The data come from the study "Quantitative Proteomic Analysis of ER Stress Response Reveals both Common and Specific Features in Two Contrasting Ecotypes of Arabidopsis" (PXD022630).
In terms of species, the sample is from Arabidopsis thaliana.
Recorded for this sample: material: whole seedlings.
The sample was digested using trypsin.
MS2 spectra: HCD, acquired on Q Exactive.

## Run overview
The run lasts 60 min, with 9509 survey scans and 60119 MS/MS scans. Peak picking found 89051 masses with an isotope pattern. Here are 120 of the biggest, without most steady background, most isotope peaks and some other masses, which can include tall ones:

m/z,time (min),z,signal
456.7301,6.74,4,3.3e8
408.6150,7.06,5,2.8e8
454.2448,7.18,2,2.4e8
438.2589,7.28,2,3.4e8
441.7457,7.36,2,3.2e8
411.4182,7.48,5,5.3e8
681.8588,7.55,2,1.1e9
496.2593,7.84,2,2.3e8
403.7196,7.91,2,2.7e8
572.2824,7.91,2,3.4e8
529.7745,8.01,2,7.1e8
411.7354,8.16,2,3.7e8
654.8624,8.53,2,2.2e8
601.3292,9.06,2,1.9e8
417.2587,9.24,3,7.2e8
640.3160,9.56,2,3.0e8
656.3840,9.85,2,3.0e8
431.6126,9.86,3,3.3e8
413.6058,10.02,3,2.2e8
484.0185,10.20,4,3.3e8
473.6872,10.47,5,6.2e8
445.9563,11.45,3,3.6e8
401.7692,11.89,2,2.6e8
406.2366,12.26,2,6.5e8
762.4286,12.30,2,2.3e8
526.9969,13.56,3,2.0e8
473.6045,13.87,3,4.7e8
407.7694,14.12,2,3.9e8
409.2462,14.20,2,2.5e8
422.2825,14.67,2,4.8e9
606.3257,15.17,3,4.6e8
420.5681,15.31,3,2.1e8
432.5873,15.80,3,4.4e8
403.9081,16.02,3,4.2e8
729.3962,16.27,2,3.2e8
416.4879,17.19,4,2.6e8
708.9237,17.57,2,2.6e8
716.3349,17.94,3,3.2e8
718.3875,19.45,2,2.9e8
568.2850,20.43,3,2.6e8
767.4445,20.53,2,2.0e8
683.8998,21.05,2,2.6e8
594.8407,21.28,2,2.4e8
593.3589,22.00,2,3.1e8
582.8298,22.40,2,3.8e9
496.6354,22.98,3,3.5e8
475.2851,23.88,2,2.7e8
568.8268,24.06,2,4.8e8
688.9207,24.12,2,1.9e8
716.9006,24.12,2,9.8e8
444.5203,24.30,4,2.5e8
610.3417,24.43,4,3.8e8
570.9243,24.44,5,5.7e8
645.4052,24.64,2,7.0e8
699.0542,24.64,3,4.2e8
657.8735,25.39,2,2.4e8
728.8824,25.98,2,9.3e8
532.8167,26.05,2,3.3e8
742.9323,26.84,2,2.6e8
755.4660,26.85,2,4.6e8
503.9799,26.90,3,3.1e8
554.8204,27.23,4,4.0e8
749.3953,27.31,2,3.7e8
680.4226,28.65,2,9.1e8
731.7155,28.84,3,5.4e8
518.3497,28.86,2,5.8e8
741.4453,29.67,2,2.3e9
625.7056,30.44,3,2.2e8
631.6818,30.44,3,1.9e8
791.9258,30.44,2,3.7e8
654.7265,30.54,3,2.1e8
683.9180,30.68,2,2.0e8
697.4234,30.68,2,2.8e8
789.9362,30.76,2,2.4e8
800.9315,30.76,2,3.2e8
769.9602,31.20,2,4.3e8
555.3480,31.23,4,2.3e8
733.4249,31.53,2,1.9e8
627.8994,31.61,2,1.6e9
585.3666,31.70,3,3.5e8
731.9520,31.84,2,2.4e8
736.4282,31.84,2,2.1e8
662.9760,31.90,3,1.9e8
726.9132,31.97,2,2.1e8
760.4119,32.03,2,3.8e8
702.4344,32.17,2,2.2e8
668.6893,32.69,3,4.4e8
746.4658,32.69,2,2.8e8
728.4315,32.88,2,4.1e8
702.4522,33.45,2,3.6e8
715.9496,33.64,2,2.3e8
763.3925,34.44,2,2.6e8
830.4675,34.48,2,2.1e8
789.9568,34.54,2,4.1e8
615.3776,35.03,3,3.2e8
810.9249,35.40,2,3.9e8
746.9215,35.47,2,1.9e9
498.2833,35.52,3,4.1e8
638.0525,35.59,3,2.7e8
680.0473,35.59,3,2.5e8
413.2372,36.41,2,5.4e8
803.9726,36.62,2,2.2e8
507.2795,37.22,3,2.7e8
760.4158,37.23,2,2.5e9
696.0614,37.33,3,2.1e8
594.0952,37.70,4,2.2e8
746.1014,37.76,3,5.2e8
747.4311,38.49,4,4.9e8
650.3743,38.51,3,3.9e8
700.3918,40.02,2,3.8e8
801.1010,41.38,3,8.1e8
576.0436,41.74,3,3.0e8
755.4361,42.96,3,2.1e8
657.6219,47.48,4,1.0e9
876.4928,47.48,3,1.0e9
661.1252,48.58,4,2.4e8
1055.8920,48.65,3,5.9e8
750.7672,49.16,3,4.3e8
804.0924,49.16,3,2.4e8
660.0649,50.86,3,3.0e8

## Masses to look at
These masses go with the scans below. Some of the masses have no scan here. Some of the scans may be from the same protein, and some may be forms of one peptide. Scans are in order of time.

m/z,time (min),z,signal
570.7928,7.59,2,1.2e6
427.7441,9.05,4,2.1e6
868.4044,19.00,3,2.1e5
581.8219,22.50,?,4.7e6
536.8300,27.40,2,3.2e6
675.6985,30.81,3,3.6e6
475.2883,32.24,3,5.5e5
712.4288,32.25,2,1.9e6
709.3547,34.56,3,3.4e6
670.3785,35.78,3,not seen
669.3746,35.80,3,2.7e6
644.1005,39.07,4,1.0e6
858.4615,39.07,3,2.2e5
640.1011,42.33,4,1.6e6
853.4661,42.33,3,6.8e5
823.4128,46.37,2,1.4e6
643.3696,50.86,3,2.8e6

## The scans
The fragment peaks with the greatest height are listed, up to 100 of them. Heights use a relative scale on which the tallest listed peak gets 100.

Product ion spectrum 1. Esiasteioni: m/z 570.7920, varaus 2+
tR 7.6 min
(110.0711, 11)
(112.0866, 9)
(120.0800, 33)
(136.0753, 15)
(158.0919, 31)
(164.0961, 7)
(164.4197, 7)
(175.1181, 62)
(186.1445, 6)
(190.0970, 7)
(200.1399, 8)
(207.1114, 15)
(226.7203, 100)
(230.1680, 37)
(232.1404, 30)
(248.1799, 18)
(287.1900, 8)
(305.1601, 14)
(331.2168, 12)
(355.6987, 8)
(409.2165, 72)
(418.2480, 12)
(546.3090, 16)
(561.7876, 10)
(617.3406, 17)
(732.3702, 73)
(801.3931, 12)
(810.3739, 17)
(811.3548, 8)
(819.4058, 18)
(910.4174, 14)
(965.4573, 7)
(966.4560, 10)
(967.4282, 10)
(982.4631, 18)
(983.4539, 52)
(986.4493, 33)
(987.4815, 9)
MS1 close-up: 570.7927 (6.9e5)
Assignment: (tmt)-TSQADSFR (prob. 0.99)
Source protein: Fimbrin-5 (FIM5, Q9FKI0)
Matched peaks:
m/z 175.12: y1
m/z 409.22: y3
m/z 810.37: y7
m/z 331.22: b1
m/z 418.25: b2
m/z 546.31: b3
m/z 617.34: b4
m/z 732.37: b5
m/z 819.41: b6
m/z 966.46: b7
m/z 158.09: y1-NH3
m/z 305.16: y2-NH3
m/z 801.39: b6-H2O
m/z 561.79: prec-H2O++
m/z 112.09: imm(R-NH3)
m/z 120.08: imm(F)
m/z 230.17: intact tag

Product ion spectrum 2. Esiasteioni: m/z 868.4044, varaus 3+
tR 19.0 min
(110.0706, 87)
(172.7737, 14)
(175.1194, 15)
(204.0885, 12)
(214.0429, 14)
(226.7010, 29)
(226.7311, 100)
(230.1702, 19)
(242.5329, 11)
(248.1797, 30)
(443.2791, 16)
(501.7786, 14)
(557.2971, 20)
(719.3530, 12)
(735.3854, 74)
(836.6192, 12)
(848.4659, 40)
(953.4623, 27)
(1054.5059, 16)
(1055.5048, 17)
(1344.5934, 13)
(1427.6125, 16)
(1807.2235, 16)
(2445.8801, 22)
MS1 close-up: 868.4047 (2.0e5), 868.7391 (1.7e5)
Assignment: (tmt)-NVYEIHQM(ox)C(cam)ETSFQSISER (prob. 0.90)
Source protein: Eukaryotic translation initiation factor 3 subunit L (Q8H152)
Matched peaks:
m/z 175.12: y1
m/z 719.35: y6
m/z 953.46: y8
m/z 1054.51: y9
m/z 443.28: b2
m/z 735.39: b4
m/z 848.47: b5
m/z 557.30: b7++
m/z 110.07: imm(H)
m/z 230.17: intact tag
m/z 1055.50: y9 isotope

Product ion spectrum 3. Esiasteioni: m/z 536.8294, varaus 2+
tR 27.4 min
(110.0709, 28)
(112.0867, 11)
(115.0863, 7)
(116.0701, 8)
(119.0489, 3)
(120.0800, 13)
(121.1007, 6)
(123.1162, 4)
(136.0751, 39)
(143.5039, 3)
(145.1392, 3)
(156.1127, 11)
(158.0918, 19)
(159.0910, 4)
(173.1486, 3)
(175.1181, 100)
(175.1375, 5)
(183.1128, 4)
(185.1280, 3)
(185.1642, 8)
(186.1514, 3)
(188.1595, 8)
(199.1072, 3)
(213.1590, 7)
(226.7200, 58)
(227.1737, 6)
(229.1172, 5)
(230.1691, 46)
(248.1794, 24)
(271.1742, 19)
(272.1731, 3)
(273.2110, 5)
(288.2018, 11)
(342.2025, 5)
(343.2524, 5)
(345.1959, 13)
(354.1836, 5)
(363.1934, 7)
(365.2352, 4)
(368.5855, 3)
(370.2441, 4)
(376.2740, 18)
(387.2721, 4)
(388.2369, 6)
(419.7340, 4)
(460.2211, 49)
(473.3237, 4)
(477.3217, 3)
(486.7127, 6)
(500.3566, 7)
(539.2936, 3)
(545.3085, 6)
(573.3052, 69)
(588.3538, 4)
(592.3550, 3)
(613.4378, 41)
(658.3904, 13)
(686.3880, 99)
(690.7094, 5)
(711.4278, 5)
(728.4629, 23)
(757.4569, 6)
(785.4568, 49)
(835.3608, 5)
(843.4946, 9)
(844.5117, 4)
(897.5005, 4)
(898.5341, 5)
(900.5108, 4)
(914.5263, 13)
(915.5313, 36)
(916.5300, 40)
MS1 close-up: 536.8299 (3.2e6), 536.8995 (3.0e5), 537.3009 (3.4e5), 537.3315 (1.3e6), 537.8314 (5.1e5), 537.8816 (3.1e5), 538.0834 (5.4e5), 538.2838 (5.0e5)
Assignment: (tmt)-DDLLVIR (prob. 0.90)
Source protein: PLASTID TRANSCRIPTIONALLY ACTIVE protein 6, chloroplastic (PTAC6, Q9XI19)
Matched peaks:
m/z 175.12: y1
m/z 288.20: y2
m/z 387.27: y3
m/z 500.36: y4
m/z 613.44: y5
m/z 728.46: y6
m/z 345.20: b1
m/z 460.22: b2
m/z 573.31: b3
m/z 686.39: b4
m/z 785.46: b5
m/z 898.53: b6
m/z 158.09: y1-NH3
m/z 271.17: y2-NH3
m/z 370.24: y3-NH3
m/z 545.31: a3
m/z 658.39: a4
m/z 757.46: a5
m/z 185.16: internal LV-CO
m/z 213.16: internal LV
m/z 227.17: internal LL
m/z 229.12: internal DL
m/z 342.20: internal DLL
m/z 112.09: imm(R-NH3)
m/z 230.17: intact tag
m/z 272.17: y2-NH3 isotope

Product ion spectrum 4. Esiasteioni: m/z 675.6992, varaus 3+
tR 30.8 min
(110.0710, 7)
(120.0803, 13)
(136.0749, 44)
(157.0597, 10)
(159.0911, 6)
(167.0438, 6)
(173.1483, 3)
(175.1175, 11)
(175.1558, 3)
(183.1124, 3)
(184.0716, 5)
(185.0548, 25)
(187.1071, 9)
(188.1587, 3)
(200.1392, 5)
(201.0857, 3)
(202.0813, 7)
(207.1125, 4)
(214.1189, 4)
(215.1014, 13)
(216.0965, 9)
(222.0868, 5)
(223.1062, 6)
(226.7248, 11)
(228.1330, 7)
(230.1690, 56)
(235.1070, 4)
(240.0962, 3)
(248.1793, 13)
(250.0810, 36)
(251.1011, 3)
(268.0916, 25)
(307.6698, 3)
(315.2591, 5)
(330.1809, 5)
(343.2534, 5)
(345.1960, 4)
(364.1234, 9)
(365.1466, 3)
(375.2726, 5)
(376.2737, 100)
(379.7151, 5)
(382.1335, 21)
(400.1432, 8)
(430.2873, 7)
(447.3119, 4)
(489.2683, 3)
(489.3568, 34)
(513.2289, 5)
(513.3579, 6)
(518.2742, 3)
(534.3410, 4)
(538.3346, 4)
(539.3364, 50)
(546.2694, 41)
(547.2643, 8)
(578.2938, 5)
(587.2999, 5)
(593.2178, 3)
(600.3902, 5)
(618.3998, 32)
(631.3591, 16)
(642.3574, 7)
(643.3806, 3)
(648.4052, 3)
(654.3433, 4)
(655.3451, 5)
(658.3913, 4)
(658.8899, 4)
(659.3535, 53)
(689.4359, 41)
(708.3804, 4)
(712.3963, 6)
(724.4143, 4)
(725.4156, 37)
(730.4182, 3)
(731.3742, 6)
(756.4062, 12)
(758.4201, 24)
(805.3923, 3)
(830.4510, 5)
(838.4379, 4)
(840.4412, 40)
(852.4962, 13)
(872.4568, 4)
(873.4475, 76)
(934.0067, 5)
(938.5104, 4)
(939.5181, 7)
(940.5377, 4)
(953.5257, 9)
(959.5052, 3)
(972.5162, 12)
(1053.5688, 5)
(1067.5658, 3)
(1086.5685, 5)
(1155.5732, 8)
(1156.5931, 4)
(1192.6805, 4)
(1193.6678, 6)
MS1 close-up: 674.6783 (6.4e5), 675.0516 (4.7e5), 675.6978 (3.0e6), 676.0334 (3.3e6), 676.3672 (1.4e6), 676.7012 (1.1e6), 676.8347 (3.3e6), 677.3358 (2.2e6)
Assignment: (tmt)-DSNIVDVNSYAELK(tmt) (prob. 0.99)
Source protein: Proline--tRNA ligase, chloroplastic/mitochondrial (OVA6, Q9FYR6)
Matched peaks:
m/z 376.27: y1
m/z 489.36: y2
m/z 618.40: y3
m/z 689.44: y4
m/z 852.50: y5
m/z 1053.57: y7
m/z 345.20: b1
m/z 546.27: b3
m/z 659.35: b4
m/z 758.42: b5
m/z 873.45: b6
m/z 972.52: b7
m/z 600.39: y3-H2O
m/z 1155.57: b9-H2O
m/z 518.27: a3
m/z 631.36: a4
m/z 730.42: a5
m/z 184.07: internal SN-H2O
m/z 187.11: internal VD-CO
m/z 200.14: internal NI-CO
m/z 201.09: internal AE
m/z 202.08: internal SN
m/z 207.11: internal YA-CO
m/z 214.12: internal VN
m/z 215.10: internal VD
m/z 223.11: internal SY-CO
m/z 228.13: internal NI
m/z 235.11: internal YA
m/z 251.10: internal SY
m/z 365.15: internal NSY
m/z 136.07: imm(Y)
m/z 230.17: intact tag
m/z 547.26: b3 isotope
m/z 1156.59: b9-H2O isotope

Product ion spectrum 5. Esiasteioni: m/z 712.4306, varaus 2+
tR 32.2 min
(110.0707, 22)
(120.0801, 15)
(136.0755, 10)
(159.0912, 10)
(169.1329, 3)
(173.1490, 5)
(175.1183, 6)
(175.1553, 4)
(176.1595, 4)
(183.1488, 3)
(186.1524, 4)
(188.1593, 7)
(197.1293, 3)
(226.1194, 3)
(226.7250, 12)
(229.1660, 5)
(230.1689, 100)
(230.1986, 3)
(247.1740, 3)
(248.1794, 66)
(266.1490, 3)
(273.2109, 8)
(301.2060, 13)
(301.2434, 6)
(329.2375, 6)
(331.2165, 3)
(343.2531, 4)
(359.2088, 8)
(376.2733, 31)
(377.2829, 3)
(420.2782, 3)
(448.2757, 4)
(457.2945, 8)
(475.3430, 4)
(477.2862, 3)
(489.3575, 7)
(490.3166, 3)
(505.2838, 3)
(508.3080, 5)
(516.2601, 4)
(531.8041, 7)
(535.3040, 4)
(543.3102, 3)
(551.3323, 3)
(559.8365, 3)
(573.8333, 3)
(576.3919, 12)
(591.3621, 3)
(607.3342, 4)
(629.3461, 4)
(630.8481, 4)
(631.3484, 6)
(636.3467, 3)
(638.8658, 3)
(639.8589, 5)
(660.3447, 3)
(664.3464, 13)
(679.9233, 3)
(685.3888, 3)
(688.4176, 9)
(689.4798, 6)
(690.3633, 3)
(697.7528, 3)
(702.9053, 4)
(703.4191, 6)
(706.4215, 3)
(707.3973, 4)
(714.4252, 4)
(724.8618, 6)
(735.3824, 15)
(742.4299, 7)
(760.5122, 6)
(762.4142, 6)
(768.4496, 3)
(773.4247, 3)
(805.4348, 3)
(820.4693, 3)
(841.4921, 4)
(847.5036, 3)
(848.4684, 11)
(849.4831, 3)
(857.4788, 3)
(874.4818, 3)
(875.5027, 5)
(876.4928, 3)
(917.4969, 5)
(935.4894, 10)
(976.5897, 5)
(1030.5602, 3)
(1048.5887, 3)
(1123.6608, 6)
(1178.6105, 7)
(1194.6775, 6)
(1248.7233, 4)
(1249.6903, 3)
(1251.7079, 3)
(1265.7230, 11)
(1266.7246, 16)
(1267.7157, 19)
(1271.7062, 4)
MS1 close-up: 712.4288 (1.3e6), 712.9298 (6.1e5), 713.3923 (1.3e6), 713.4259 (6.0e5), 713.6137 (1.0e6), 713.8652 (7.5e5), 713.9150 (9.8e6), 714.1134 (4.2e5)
Assignment: (tmt)-AFSEALSLK(tmt) (prob. 0.99)
Source protein: S-adenosyl-L-methionine-dependent tRNA 4-demethylwyosine synthase (TYW1, Q8RXN5)
Matched peaks:
m/z 376.27: y1
m/z 489.36: y2
m/z 576.39: y3
m/z 689.48: y4
m/z 760.51: y5
m/z 976.59: y7
m/z 1123.66: y8
m/z 301.21: b1
m/z 448.28: b2
m/z 535.30: b3
m/z 664.35: b4
m/z 735.38: b5
m/z 848.47: b6
m/z 935.49: b7
m/z 1048.59: b8
m/z 917.50: b7-H2O
m/z 1030.56: b8-H2O
m/z 273.21: a1
m/z 420.28: a2
m/z 636.35: a4
m/z 707.40: a5
m/z 820.47: a6
m/z 703.42: prec-H2O++
m/z 120.08: imm(F)
m/z 230.17: intact tag
m/z 377.28: y1 isotope
m/z 849.48: b6 isotope

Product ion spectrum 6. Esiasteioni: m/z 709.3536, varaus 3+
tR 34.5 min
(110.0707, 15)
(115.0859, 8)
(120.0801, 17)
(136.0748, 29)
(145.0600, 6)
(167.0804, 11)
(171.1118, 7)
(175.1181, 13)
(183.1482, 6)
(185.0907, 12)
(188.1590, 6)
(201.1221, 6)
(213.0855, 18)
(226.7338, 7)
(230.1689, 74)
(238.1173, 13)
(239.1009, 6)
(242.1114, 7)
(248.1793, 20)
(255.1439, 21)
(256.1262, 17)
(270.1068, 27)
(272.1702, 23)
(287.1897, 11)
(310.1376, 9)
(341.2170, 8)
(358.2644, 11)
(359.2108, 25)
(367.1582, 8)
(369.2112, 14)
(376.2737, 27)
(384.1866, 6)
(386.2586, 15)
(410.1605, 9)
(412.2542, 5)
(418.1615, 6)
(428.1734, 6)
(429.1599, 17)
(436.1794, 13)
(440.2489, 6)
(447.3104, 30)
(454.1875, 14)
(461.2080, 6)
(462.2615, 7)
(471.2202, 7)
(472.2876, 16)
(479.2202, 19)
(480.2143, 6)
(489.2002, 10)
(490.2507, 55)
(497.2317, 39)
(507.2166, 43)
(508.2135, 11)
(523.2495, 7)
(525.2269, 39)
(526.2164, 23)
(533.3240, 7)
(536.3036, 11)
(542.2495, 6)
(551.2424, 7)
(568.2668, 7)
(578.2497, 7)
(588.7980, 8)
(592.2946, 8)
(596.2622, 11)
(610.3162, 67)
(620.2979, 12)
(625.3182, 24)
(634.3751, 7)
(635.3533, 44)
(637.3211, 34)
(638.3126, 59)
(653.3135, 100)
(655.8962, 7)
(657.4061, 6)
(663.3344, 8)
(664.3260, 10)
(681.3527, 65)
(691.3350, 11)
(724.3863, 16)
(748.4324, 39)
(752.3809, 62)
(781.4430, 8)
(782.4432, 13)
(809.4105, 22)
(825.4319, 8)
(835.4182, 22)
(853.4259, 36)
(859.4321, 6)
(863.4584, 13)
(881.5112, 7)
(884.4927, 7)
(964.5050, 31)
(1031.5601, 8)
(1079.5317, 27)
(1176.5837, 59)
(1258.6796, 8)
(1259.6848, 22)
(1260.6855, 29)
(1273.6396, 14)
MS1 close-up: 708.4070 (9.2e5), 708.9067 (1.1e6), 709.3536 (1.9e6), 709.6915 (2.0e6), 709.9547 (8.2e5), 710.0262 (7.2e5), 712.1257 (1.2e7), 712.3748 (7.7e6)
Assignment: (tmt)-EMYVTPPDTDIYSIPR (prob. 0.90)
Source protein: PLASTID TRANSCRIPTIONALLY ACTIVE protein 6, chloroplastic (PTAC6, Q9XI19)
Matched peaks:
m/z 175.12: y1
m/z 272.17: y2
m/z 472.29: y4
m/z 635.35: y5
m/z 748.43: y6
m/z 863.46: y7
m/z 964.51: y8
m/z 1079.53: y9
m/z 1176.58: y10
m/z 588.80: y10++
m/z 1273.64: y11
m/z 637.32: y11++
m/z 359.21: b1
m/z 490.25: b2
m/z 653.31: b3
m/z 752.38: b4
m/z 853.43: b5
m/z 255.14: y2-NH3
m/z 835.42: b5-H2O
m/z 625.32: a3
m/z 724.39: a4
m/z 825.43: a5
m/z 310.14: internal PPD
m/z 429.16: internal PDTD
m/z 526.22: internal PPDTD
m/z 542.25: internal PDTDI
m/z 136.07: imm(Y)
m/z 230.17: intact tag
Probable co-eluting peptide: (tmt)-GVFTFVC(cam)K(tmt) [z=2] - y1 376.27, b2 386.26, b3 533.32, y2 536.30, b4 634.38, b5 781.44, y4 782.44

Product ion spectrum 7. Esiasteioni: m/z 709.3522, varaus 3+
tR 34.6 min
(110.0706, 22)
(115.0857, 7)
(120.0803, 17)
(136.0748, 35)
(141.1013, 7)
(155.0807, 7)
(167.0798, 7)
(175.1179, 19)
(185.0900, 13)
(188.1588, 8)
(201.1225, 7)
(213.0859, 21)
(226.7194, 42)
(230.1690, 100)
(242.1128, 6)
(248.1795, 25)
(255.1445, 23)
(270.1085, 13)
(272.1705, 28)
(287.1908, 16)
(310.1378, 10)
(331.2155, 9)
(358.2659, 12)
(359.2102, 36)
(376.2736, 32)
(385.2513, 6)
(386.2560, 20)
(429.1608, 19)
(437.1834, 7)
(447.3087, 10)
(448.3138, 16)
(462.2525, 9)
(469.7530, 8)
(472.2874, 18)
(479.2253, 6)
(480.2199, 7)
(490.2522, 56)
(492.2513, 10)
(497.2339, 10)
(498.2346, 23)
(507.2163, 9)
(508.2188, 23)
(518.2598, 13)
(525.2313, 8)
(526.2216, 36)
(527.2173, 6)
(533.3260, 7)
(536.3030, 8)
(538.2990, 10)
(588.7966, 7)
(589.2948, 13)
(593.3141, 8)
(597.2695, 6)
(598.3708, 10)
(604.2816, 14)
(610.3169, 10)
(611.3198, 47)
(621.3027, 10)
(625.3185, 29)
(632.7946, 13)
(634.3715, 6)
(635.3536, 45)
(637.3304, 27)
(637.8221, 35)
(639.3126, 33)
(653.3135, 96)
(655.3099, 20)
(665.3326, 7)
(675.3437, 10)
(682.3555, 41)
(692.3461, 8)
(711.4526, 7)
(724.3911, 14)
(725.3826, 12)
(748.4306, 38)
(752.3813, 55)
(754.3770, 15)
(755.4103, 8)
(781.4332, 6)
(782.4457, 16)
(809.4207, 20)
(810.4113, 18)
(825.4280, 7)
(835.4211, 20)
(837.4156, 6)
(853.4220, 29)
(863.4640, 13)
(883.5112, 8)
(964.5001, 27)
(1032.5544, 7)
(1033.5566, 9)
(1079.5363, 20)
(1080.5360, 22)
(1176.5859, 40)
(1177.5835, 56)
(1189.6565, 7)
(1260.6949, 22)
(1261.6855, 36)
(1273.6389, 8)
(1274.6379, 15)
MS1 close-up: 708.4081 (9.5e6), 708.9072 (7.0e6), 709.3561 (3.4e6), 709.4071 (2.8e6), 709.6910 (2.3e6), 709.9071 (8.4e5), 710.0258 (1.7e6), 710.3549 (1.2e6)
The same precursor as scan 6 and at about the same time. The peaks in common include scan 6's y6, y7, y8, y9, y10, y10++, y11 and y11++.
Assignment: (tmt)-EMYVTPPDTDIYSIPR (prob. 0.90)
Source protein: PLASTID TRANSCRIPTIONALLY ACTIVE protein 6, chloroplastic (PTAC6, Q9XI19)
Matched peaks:
m/z 175.12: y1
m/z 272.17: y2
m/z 385.25: y3
m/z 472.29: y4
m/z 635.35: y5
m/z 748.43: y6
m/z 863.46: y7
m/z 964.50: y8
m/z 1079.54: y9
m/z 1176.59: y10
m/z 588.80: y10++
m/z 1273.64: y11
m/z 637.33: y11++
m/z 359.21: b1
m/z 490.25: b2
m/z 653.31: b3
m/z 752.38: b4
m/z 853.42: b5
m/z 255.14: y2-NH3
m/z 810.41: y14-NH3++
m/z 835.42: b5-H2O
m/z 331.22: a1
m/z 462.25: a2
m/z 625.32: a3
m/z 724.39: a4
m/z 825.43: a5
m/z 310.14: internal PPD
m/z 429.16: internal PDTD
m/z 136.07: imm(Y)
m/z 230.17: intact tag
m/z 637.82: y11++ isotope
m/z 725.38: a4 isotope
m/z 1080.54: y9 isotope
m/z 1177.58: y10 isotope
Probable co-eluting peptide: (tmt)-GVFTFVC(cam)K(tmt) [z=2] - y1 376.27, b2 386.26, b3 533.33, y2 536.30, b4 634.37, b5 781.43, y4 782.45

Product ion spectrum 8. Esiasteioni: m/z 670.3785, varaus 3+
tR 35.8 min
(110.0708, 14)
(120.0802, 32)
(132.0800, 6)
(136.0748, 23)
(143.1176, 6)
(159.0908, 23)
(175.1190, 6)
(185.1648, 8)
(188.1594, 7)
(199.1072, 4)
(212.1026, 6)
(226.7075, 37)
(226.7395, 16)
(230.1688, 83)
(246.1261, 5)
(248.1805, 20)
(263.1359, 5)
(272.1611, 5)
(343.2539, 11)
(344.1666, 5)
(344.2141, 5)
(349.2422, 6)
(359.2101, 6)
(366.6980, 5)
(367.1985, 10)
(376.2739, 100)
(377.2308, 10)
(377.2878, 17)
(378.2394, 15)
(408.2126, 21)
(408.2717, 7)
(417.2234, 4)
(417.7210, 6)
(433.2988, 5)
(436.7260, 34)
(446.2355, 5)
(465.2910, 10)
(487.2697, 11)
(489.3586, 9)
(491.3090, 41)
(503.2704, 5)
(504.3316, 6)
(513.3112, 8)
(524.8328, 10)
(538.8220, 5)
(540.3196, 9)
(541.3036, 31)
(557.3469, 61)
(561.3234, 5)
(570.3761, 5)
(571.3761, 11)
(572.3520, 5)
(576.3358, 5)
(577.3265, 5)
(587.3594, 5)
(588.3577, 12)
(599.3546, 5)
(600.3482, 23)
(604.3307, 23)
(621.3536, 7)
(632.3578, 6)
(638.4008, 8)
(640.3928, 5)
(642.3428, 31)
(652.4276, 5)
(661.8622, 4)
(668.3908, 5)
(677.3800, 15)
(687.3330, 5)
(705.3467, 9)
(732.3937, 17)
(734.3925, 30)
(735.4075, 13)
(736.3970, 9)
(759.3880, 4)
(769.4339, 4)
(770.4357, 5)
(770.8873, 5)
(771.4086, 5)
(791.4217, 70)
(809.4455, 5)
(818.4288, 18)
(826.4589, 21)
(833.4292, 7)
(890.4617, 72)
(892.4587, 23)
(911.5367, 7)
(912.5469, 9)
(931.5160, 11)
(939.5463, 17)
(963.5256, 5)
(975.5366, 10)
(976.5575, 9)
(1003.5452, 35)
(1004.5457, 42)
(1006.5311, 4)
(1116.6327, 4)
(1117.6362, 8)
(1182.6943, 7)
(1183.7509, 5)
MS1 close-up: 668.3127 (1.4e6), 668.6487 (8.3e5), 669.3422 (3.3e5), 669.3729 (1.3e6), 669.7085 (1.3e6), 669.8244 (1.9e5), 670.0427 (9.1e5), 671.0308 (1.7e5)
Assignment: (tmt)-NM(ox)LQTGLIVGGWDK(tmt) at M+3 (prob. 0.99)
Source protein: Proteasome subunit beta type-6 (PBA1, Q8LD27)
Matched peaks:
m/z 376.27: y1
m/z 491.31: y2
m/z 677.38: y3
m/z 734.39: y4
m/z 791.42: y5
m/z 587.36: y9++
m/z 344.21: b1
m/z 604.33: b3
m/z 732.39: b4
m/z 833.43: b5
m/z 890.46: b6
m/z 1003.55: b7
m/z 1116.63: b8
m/z 668.39: b4-CH4SO
m/z 769.43: b5-CH4SO
m/z 826.46: b6-CH4SO
m/z 939.55: b7-CH4SO
m/z 576.34: a3
m/z 975.54: a7
m/z 272.16: internal TGL
m/z 159.09: imm(W)
m/z 230.17: intact tag
m/z 735.41: y4 isotope
m/z 770.44: b5-CH4SO isotope
m/z 1004.55: b7 isotope
m/z 1117.64: b8 isotope

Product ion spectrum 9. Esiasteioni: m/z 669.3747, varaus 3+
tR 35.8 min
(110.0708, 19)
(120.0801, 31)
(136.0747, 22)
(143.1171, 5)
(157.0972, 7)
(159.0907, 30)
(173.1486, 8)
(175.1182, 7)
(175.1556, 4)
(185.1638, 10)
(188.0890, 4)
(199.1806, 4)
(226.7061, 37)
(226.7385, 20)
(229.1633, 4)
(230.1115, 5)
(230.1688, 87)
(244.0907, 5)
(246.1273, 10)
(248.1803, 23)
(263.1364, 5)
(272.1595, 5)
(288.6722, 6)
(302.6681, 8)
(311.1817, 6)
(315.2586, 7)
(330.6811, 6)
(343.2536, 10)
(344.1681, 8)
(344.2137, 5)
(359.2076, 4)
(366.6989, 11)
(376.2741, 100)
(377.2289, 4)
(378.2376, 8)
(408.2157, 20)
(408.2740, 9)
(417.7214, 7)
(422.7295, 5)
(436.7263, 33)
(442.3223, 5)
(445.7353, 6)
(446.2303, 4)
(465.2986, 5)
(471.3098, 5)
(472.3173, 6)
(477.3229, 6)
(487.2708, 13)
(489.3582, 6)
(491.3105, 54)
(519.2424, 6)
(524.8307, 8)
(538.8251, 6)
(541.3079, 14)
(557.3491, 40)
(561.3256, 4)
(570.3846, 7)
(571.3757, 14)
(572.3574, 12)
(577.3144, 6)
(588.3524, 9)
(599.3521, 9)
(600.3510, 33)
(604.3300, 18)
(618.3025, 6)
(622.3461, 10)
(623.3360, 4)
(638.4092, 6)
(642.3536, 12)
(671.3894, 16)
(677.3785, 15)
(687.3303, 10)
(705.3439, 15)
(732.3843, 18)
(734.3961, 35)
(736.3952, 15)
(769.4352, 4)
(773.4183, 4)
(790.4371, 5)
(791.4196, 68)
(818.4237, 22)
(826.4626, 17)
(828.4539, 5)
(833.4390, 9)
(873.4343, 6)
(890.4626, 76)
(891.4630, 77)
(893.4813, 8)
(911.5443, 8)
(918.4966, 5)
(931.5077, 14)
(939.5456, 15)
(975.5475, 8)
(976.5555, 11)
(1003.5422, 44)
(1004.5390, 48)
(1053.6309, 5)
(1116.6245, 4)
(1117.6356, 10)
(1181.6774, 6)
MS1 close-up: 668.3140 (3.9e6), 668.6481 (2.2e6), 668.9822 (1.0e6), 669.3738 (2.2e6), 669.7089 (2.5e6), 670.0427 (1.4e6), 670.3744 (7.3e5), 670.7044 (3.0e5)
Assignment: (tmt)-NM(ox)LQTGLIVGGWDK(tmt) (prob. 0.99)
Source protein: Proteasome subunit beta type-6 (PBA1, Q8LD27)
Matched peaks:
m/z 376.27: y1
m/z 491.31: y2
m/z 677.38: y3
m/z 734.40: y4
m/z 791.42: y5
m/z 445.74: y6++
m/z 344.21: b1
m/z 604.33: b3
m/z 732.38: b4
m/z 833.44: b5
m/z 890.46: b6
m/z 1003.54: b7
m/z 1116.62: b8
m/z 330.68: y3-NH3++
m/z 773.42: y5-H2O
m/z 769.44: b5-CH4SO
m/z 826.46: b6-CH4SO
m/z 873.43: b6-NH3
m/z 939.55: b7-CH4SO
m/z 975.55: a7
m/z 272.16: internal TGL
m/z 159.09: imm(W)
m/z 230.17: intact tag
m/z 446.23: y6++ isotope
m/z 891.46: b6 isotope
m/z 1004.54: b7 isotope

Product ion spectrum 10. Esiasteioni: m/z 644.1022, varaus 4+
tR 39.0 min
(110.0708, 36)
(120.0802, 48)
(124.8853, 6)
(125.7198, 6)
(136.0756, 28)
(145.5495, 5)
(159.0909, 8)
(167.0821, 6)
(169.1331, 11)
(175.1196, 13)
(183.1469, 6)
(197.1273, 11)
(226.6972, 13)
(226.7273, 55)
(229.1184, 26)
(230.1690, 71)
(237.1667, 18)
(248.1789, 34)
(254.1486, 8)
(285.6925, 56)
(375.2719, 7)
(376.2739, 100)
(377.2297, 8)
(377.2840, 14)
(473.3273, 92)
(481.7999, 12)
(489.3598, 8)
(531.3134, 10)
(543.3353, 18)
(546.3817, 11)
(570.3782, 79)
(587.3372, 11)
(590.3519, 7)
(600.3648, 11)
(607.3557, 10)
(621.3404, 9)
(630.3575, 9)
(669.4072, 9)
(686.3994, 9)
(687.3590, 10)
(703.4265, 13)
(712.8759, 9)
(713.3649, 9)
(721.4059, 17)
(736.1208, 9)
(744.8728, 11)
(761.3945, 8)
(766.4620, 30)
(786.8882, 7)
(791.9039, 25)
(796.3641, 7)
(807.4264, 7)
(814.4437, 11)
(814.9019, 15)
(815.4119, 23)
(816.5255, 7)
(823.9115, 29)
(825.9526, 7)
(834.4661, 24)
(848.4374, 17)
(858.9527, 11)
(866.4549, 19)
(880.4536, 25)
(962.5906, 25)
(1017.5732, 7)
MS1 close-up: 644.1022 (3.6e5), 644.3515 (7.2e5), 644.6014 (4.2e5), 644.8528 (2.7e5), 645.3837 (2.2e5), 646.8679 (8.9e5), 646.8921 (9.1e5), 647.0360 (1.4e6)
Assignment: (tmt)-FVGGIIM(ox)THGDDTGLMLPPK(tmt) (prob. 0.99)
Source protein: Proline--tRNA ligase, chloroplastic/mitochondrial (OVA6, Q9FYR6)
Matched peaks:
m/z 376.27: y1
m/z 473.33: y2
m/z 237.17: y2++
m/z 570.38: y3
m/z 285.69: y3++
m/z 543.34: y8++
m/z 377.23: b1
m/z 590.35: b4
m/z 703.43: b5
m/z 816.53: b6
m/z 687.36: b11++
m/z 744.87: b12++
m/z 823.91: b14++
m/z 880.45: b15++
m/z 814.90: b14-H2O++
m/z 110.07: imm(H)
m/z 120.08: imm(F)
m/z 230.17: intact tag
m/z 377.28: y1 isotope
m/z 815.41: b14-H2O++ isotope

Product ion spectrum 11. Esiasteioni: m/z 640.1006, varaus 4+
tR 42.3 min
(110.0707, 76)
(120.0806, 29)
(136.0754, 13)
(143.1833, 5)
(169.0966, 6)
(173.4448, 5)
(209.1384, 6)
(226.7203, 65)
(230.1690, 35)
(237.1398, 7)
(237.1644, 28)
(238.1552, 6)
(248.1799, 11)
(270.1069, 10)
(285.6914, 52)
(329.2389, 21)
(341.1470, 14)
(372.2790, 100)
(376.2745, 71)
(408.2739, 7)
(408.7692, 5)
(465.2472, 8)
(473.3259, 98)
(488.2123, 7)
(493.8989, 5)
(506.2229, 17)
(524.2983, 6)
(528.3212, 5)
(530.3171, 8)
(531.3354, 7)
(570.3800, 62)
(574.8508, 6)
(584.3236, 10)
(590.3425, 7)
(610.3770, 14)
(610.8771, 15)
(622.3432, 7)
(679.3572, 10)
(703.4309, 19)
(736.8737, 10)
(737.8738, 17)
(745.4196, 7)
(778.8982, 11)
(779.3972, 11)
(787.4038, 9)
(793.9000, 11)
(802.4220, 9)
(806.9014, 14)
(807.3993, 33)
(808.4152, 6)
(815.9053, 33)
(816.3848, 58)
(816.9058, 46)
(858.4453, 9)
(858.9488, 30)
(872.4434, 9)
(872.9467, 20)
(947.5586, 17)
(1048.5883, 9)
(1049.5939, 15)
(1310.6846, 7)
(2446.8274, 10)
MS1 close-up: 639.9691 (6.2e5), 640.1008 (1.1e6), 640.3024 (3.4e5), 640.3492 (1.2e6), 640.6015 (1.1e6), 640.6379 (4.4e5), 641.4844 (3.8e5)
Against scan 10, this peptide measures about 16.01 Da lighter. The peaks in common include that scan's b4, b5, y1, y2, y2++, y3 and y3++. Moved by the same mass, divided by the ion's charge: that scan's b11++ to 679.36, b12++ to 736.87, b14++ to 815.91, b15++ to 872.44.
Assignment: (tmt)-FVGGIIMTHGDDTGLMLPPK(tmt) (prob. 0.98)
Source protein: Proline--tRNA ligase, chloroplastic/mitochondrial (OVA6, Q9FYR6)
Matched peaks:
m/z 376.27: y1
m/z 473.33: y2
m/z 237.16: y2++
m/z 570.38: y3
m/z 285.69: y3++
m/z 590.34: b4
m/z 703.43: b5
m/z 947.56: b7
m/z 1048.59: b8
m/z 679.36: b11++
m/z 736.87: b12++
m/z 787.40: b13++
m/z 815.91: b14++
m/z 872.44: b15++
m/z 584.32: b9-H2O++
m/z 806.90: b14-H2O++
m/z 110.07: imm(H)
m/z 120.08: imm(F)
m/z 230.17: intact tag

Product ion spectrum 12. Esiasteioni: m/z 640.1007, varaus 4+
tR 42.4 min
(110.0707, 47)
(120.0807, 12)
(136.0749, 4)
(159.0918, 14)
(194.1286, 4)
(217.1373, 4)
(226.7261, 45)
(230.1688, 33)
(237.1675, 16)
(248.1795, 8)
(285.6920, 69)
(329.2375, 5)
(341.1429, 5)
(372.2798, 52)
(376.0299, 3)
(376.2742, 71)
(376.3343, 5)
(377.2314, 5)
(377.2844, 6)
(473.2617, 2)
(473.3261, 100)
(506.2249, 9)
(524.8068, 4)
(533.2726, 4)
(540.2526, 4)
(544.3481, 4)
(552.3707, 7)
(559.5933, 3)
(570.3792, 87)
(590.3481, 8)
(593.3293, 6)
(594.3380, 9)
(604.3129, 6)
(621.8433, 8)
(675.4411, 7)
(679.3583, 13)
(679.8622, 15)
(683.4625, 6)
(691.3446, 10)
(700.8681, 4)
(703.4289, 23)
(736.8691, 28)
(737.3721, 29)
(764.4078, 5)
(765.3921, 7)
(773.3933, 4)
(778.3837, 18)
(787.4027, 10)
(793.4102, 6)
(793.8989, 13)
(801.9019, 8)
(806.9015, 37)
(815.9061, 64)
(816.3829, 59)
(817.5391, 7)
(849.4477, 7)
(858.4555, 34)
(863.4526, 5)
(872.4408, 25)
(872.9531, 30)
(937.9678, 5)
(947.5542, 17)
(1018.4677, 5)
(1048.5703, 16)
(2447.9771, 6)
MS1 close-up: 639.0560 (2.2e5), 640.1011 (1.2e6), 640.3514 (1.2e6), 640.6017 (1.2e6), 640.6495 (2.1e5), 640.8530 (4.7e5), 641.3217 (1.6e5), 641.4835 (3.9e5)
Same precursor as scan 11 and at about the same time. Shared peaks include that scan's b13++, b14++, b15++, y1, y2, y2++, y3 and y3++.
Assignment: (tmt)-FVGGIIMTHGDDTGLMLPPK(tmt) (prob. 0.99)
Source protein: Proline--tRNA ligase, chloroplastic/mitochondrial (OVA6, Q9FYR6)
Matched peaks:
m/z 376.27: y1
m/z 473.33: y2
m/z 237.17: y2++
m/z 570.38: y3
m/z 285.69: y3++
m/z 683.46: y4
m/z 590.35: b4
m/z 703.43: b5
m/z 947.55: b7
m/z 593.33: b9++
m/z 621.84: b10++
m/z 679.36: b11++
m/z 736.87: b12++
m/z 787.40: b13++
m/z 815.91: b14++
m/z 872.44: b15++
m/z 937.97: b16++
m/z 552.37: y3-H2O
m/z 778.38: b13-H2O++
m/z 806.90: b14-H2O++
m/z 675.44: a5
m/z 110.07: imm(H)
m/z 120.08: imm(F)
m/z 230.17: intact tag
m/z 377.28: y1 isotope
m/z 679.86: b11++ isotope
m/z 737.37: b12++ isotope
m/z 872.95: b15++ isotope

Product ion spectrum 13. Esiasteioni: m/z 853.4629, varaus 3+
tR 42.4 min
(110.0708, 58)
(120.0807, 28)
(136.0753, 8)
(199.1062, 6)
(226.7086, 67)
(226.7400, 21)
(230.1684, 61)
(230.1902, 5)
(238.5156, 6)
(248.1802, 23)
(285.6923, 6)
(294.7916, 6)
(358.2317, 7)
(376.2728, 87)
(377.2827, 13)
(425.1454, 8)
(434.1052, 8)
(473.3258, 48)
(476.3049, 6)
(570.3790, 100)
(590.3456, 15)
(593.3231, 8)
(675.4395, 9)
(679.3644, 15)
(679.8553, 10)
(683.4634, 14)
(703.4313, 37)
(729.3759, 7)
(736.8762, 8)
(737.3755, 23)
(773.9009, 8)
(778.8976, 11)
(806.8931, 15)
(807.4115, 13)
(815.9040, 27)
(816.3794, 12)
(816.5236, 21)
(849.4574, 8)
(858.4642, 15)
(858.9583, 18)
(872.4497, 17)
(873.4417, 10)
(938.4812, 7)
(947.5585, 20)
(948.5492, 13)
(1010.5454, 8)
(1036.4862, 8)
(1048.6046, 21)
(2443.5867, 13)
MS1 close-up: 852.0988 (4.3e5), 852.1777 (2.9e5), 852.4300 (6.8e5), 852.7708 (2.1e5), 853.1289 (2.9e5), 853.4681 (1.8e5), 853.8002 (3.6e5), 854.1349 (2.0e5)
Assignment: (tmt)-FVGGIIMTHGDDTGLMLPPK(tmt) at M+1 (prob. 0.99)
Source protein: Proline--tRNA ligase, chloroplastic/mitochondrial (OVA6, Q9FYR6)
Matched peaks:
m/z 376.27: y1
m/z 473.33: y2
m/z 570.38: y3
m/z 285.69: y3++
m/z 683.46: y4
m/z 476.30: b2
m/z 590.35: b4
m/z 703.43: b5
m/z 816.52: b6
m/z 947.56: b7
m/z 1048.60: b8
m/z 593.32: b9++
m/z 679.36: b11++
m/z 736.88: b12++
m/z 815.90: b14++
m/z 872.45: b15++
m/z 806.89: b14-H2O++
m/z 675.44: a5
m/z 425.15: internal HGDD
m/z 110.07: imm(H)
m/z 120.08: imm(F)
m/z 230.17: intact tag
m/z 377.28: y1 isotope
m/z 679.86: b11++ isotope
m/z 737.38: b12++ isotope
m/z 948.55: b7 isotope

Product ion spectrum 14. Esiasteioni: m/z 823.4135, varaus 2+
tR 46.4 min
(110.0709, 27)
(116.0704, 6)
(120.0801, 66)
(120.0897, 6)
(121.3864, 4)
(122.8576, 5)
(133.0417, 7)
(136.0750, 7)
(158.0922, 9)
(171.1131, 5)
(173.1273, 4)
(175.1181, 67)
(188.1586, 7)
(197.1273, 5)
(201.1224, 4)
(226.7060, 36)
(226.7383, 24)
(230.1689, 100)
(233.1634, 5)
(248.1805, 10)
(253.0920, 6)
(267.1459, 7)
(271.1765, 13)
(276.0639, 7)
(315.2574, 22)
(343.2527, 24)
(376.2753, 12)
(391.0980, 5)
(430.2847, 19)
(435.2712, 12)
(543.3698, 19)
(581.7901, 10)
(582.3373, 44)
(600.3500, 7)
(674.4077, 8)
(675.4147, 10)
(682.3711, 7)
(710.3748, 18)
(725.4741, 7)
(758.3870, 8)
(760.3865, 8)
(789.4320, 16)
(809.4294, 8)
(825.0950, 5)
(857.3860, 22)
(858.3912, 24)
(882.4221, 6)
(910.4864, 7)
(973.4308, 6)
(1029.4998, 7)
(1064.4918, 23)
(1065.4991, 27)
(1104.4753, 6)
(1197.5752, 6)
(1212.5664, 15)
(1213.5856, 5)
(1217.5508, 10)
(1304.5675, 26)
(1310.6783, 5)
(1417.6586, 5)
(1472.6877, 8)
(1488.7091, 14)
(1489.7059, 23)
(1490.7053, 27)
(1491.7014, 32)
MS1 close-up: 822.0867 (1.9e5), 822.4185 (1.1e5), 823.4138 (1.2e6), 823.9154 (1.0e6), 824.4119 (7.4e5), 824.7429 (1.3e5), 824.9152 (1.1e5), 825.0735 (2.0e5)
Assignment: (tmt)-LSLMDC(cam)DFFIR (prob. 0.99)
Source protein: PLASTID TRANSCRIPTIONALLY ACTIVE protein 6, chloroplastic (PTAC6, Q9XI19)
Matched peaks:
m/z 175.12: y1
m/z 435.27: y3
m/z 582.34: y4
m/z 857.39: y6
m/z 343.25: b1
m/z 430.28: b2
m/z 543.37: b3
m/z 674.41: b4
m/z 789.43: b5
m/z 1064.49: b7
m/z 158.09: y1-NH3
m/z 271.18: y2-NH3
m/z 315.26: a1
m/z 120.08: imm(F)
m/z 133.04: imm(C(cam))
m/z 230.17: intact tag
m/z 858.39: y6 isotope
m/z 1065.50: b7 isotope

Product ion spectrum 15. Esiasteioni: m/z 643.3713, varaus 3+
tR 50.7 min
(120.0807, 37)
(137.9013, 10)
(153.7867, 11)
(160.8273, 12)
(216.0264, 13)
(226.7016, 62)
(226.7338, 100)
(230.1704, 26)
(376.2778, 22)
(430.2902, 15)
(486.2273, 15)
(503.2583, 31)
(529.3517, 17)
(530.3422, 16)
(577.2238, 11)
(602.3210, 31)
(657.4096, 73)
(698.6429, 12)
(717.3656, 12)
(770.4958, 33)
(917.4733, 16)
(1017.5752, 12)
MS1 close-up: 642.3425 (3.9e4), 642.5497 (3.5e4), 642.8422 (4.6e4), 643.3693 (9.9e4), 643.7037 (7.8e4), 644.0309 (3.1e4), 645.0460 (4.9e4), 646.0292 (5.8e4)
Assignment: (tmt)-SIVQLIQSLDVPSGSR (prob. 0.98)
Source protein: Holliday junction resolvase MOC1, chloroplastic (MOC1, Q8GWA2)
Matched peaks:
m/z 503.26: y5
m/z 602.32: y6
m/z 717.37: y7
m/z 917.47: y9
m/z 430.29: b2
m/z 529.35: b3
m/z 657.41: b4
m/z 770.50: b5
m/z 486.23: y5-NH3
m/z 230.17: intact tag

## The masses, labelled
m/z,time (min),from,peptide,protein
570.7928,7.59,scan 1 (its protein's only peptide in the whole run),(tmt)-TSQADSFR,FIM5 (rests on one peptide)
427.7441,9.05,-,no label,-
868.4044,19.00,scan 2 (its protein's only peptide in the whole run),(tmt)-NVYEIHQM(ox)C(cam)ETSFQSISER,Eukaryotic translation initiation factor 3 subunit L (Q8H152) (rests on one peptide)
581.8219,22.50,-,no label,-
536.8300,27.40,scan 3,(tmt)-DDLLVIR,PTAC6
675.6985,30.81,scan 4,(tmt)-DSNIVDVNSYAELK(tmt),OVA6
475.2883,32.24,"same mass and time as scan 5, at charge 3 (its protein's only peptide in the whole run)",(tmt)-AFSEALSLK(tmt),TYW1 (rests on one peptide)
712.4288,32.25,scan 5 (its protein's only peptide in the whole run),(tmt)-AFSEALSLK(tmt),TYW1 (rests on one peptide)
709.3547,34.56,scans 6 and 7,(tmt)-EMYVTPPDTDIYSIPR,PTAC6
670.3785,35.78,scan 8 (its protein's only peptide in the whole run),(tmt)-NM(ox)LQTGLIVGGWDK(tmt) at M+3,PBA1 (rests on one peptide)
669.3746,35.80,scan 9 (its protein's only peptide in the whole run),(tmt)-NM(ox)LQTGLIVGGWDK(tmt),PBA1 (rests on one peptide)
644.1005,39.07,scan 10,(tmt)-FVGGIIM(ox)THGDDTGLMLPPK(tmt),OVA6
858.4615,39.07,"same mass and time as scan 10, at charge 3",(tmt)-FVGGIIM(ox)THGDDTGLMLPPK(tmt),OVA6
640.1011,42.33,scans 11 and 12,(tmt)-FVGGIIMTHGDDTGLMLPPK(tmt),OVA6
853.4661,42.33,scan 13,(tmt)-FVGGIIMTHGDDTGLMLPPK(tmt) at M+1,OVA6
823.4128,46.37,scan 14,(tmt)-LSLMDC(cam)DFFIR,PTAC6
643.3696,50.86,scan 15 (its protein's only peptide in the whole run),(tmt)-SIVQLIQSLDVPSGSR,MOC1 (rests on one peptide)

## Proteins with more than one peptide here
- Scans 3, 6, 7 and 14: 3 peptides of PLASTID TRANSCRIPTIONALLY ACTIVE protein 6, chloroplastic (PTAC6, Q9XI19). These scans cover residues 138-148, 162-177 and 273-279 of its 328 residues.
- Scans 4, 10, 11, 12 and 13: 2 peptides of Proline--tRNA ligase, chloroplastic/mitochondrial (OVA6, Q9FYR6). These scans cover residues 324-343 and 468-481 of its 543 residues.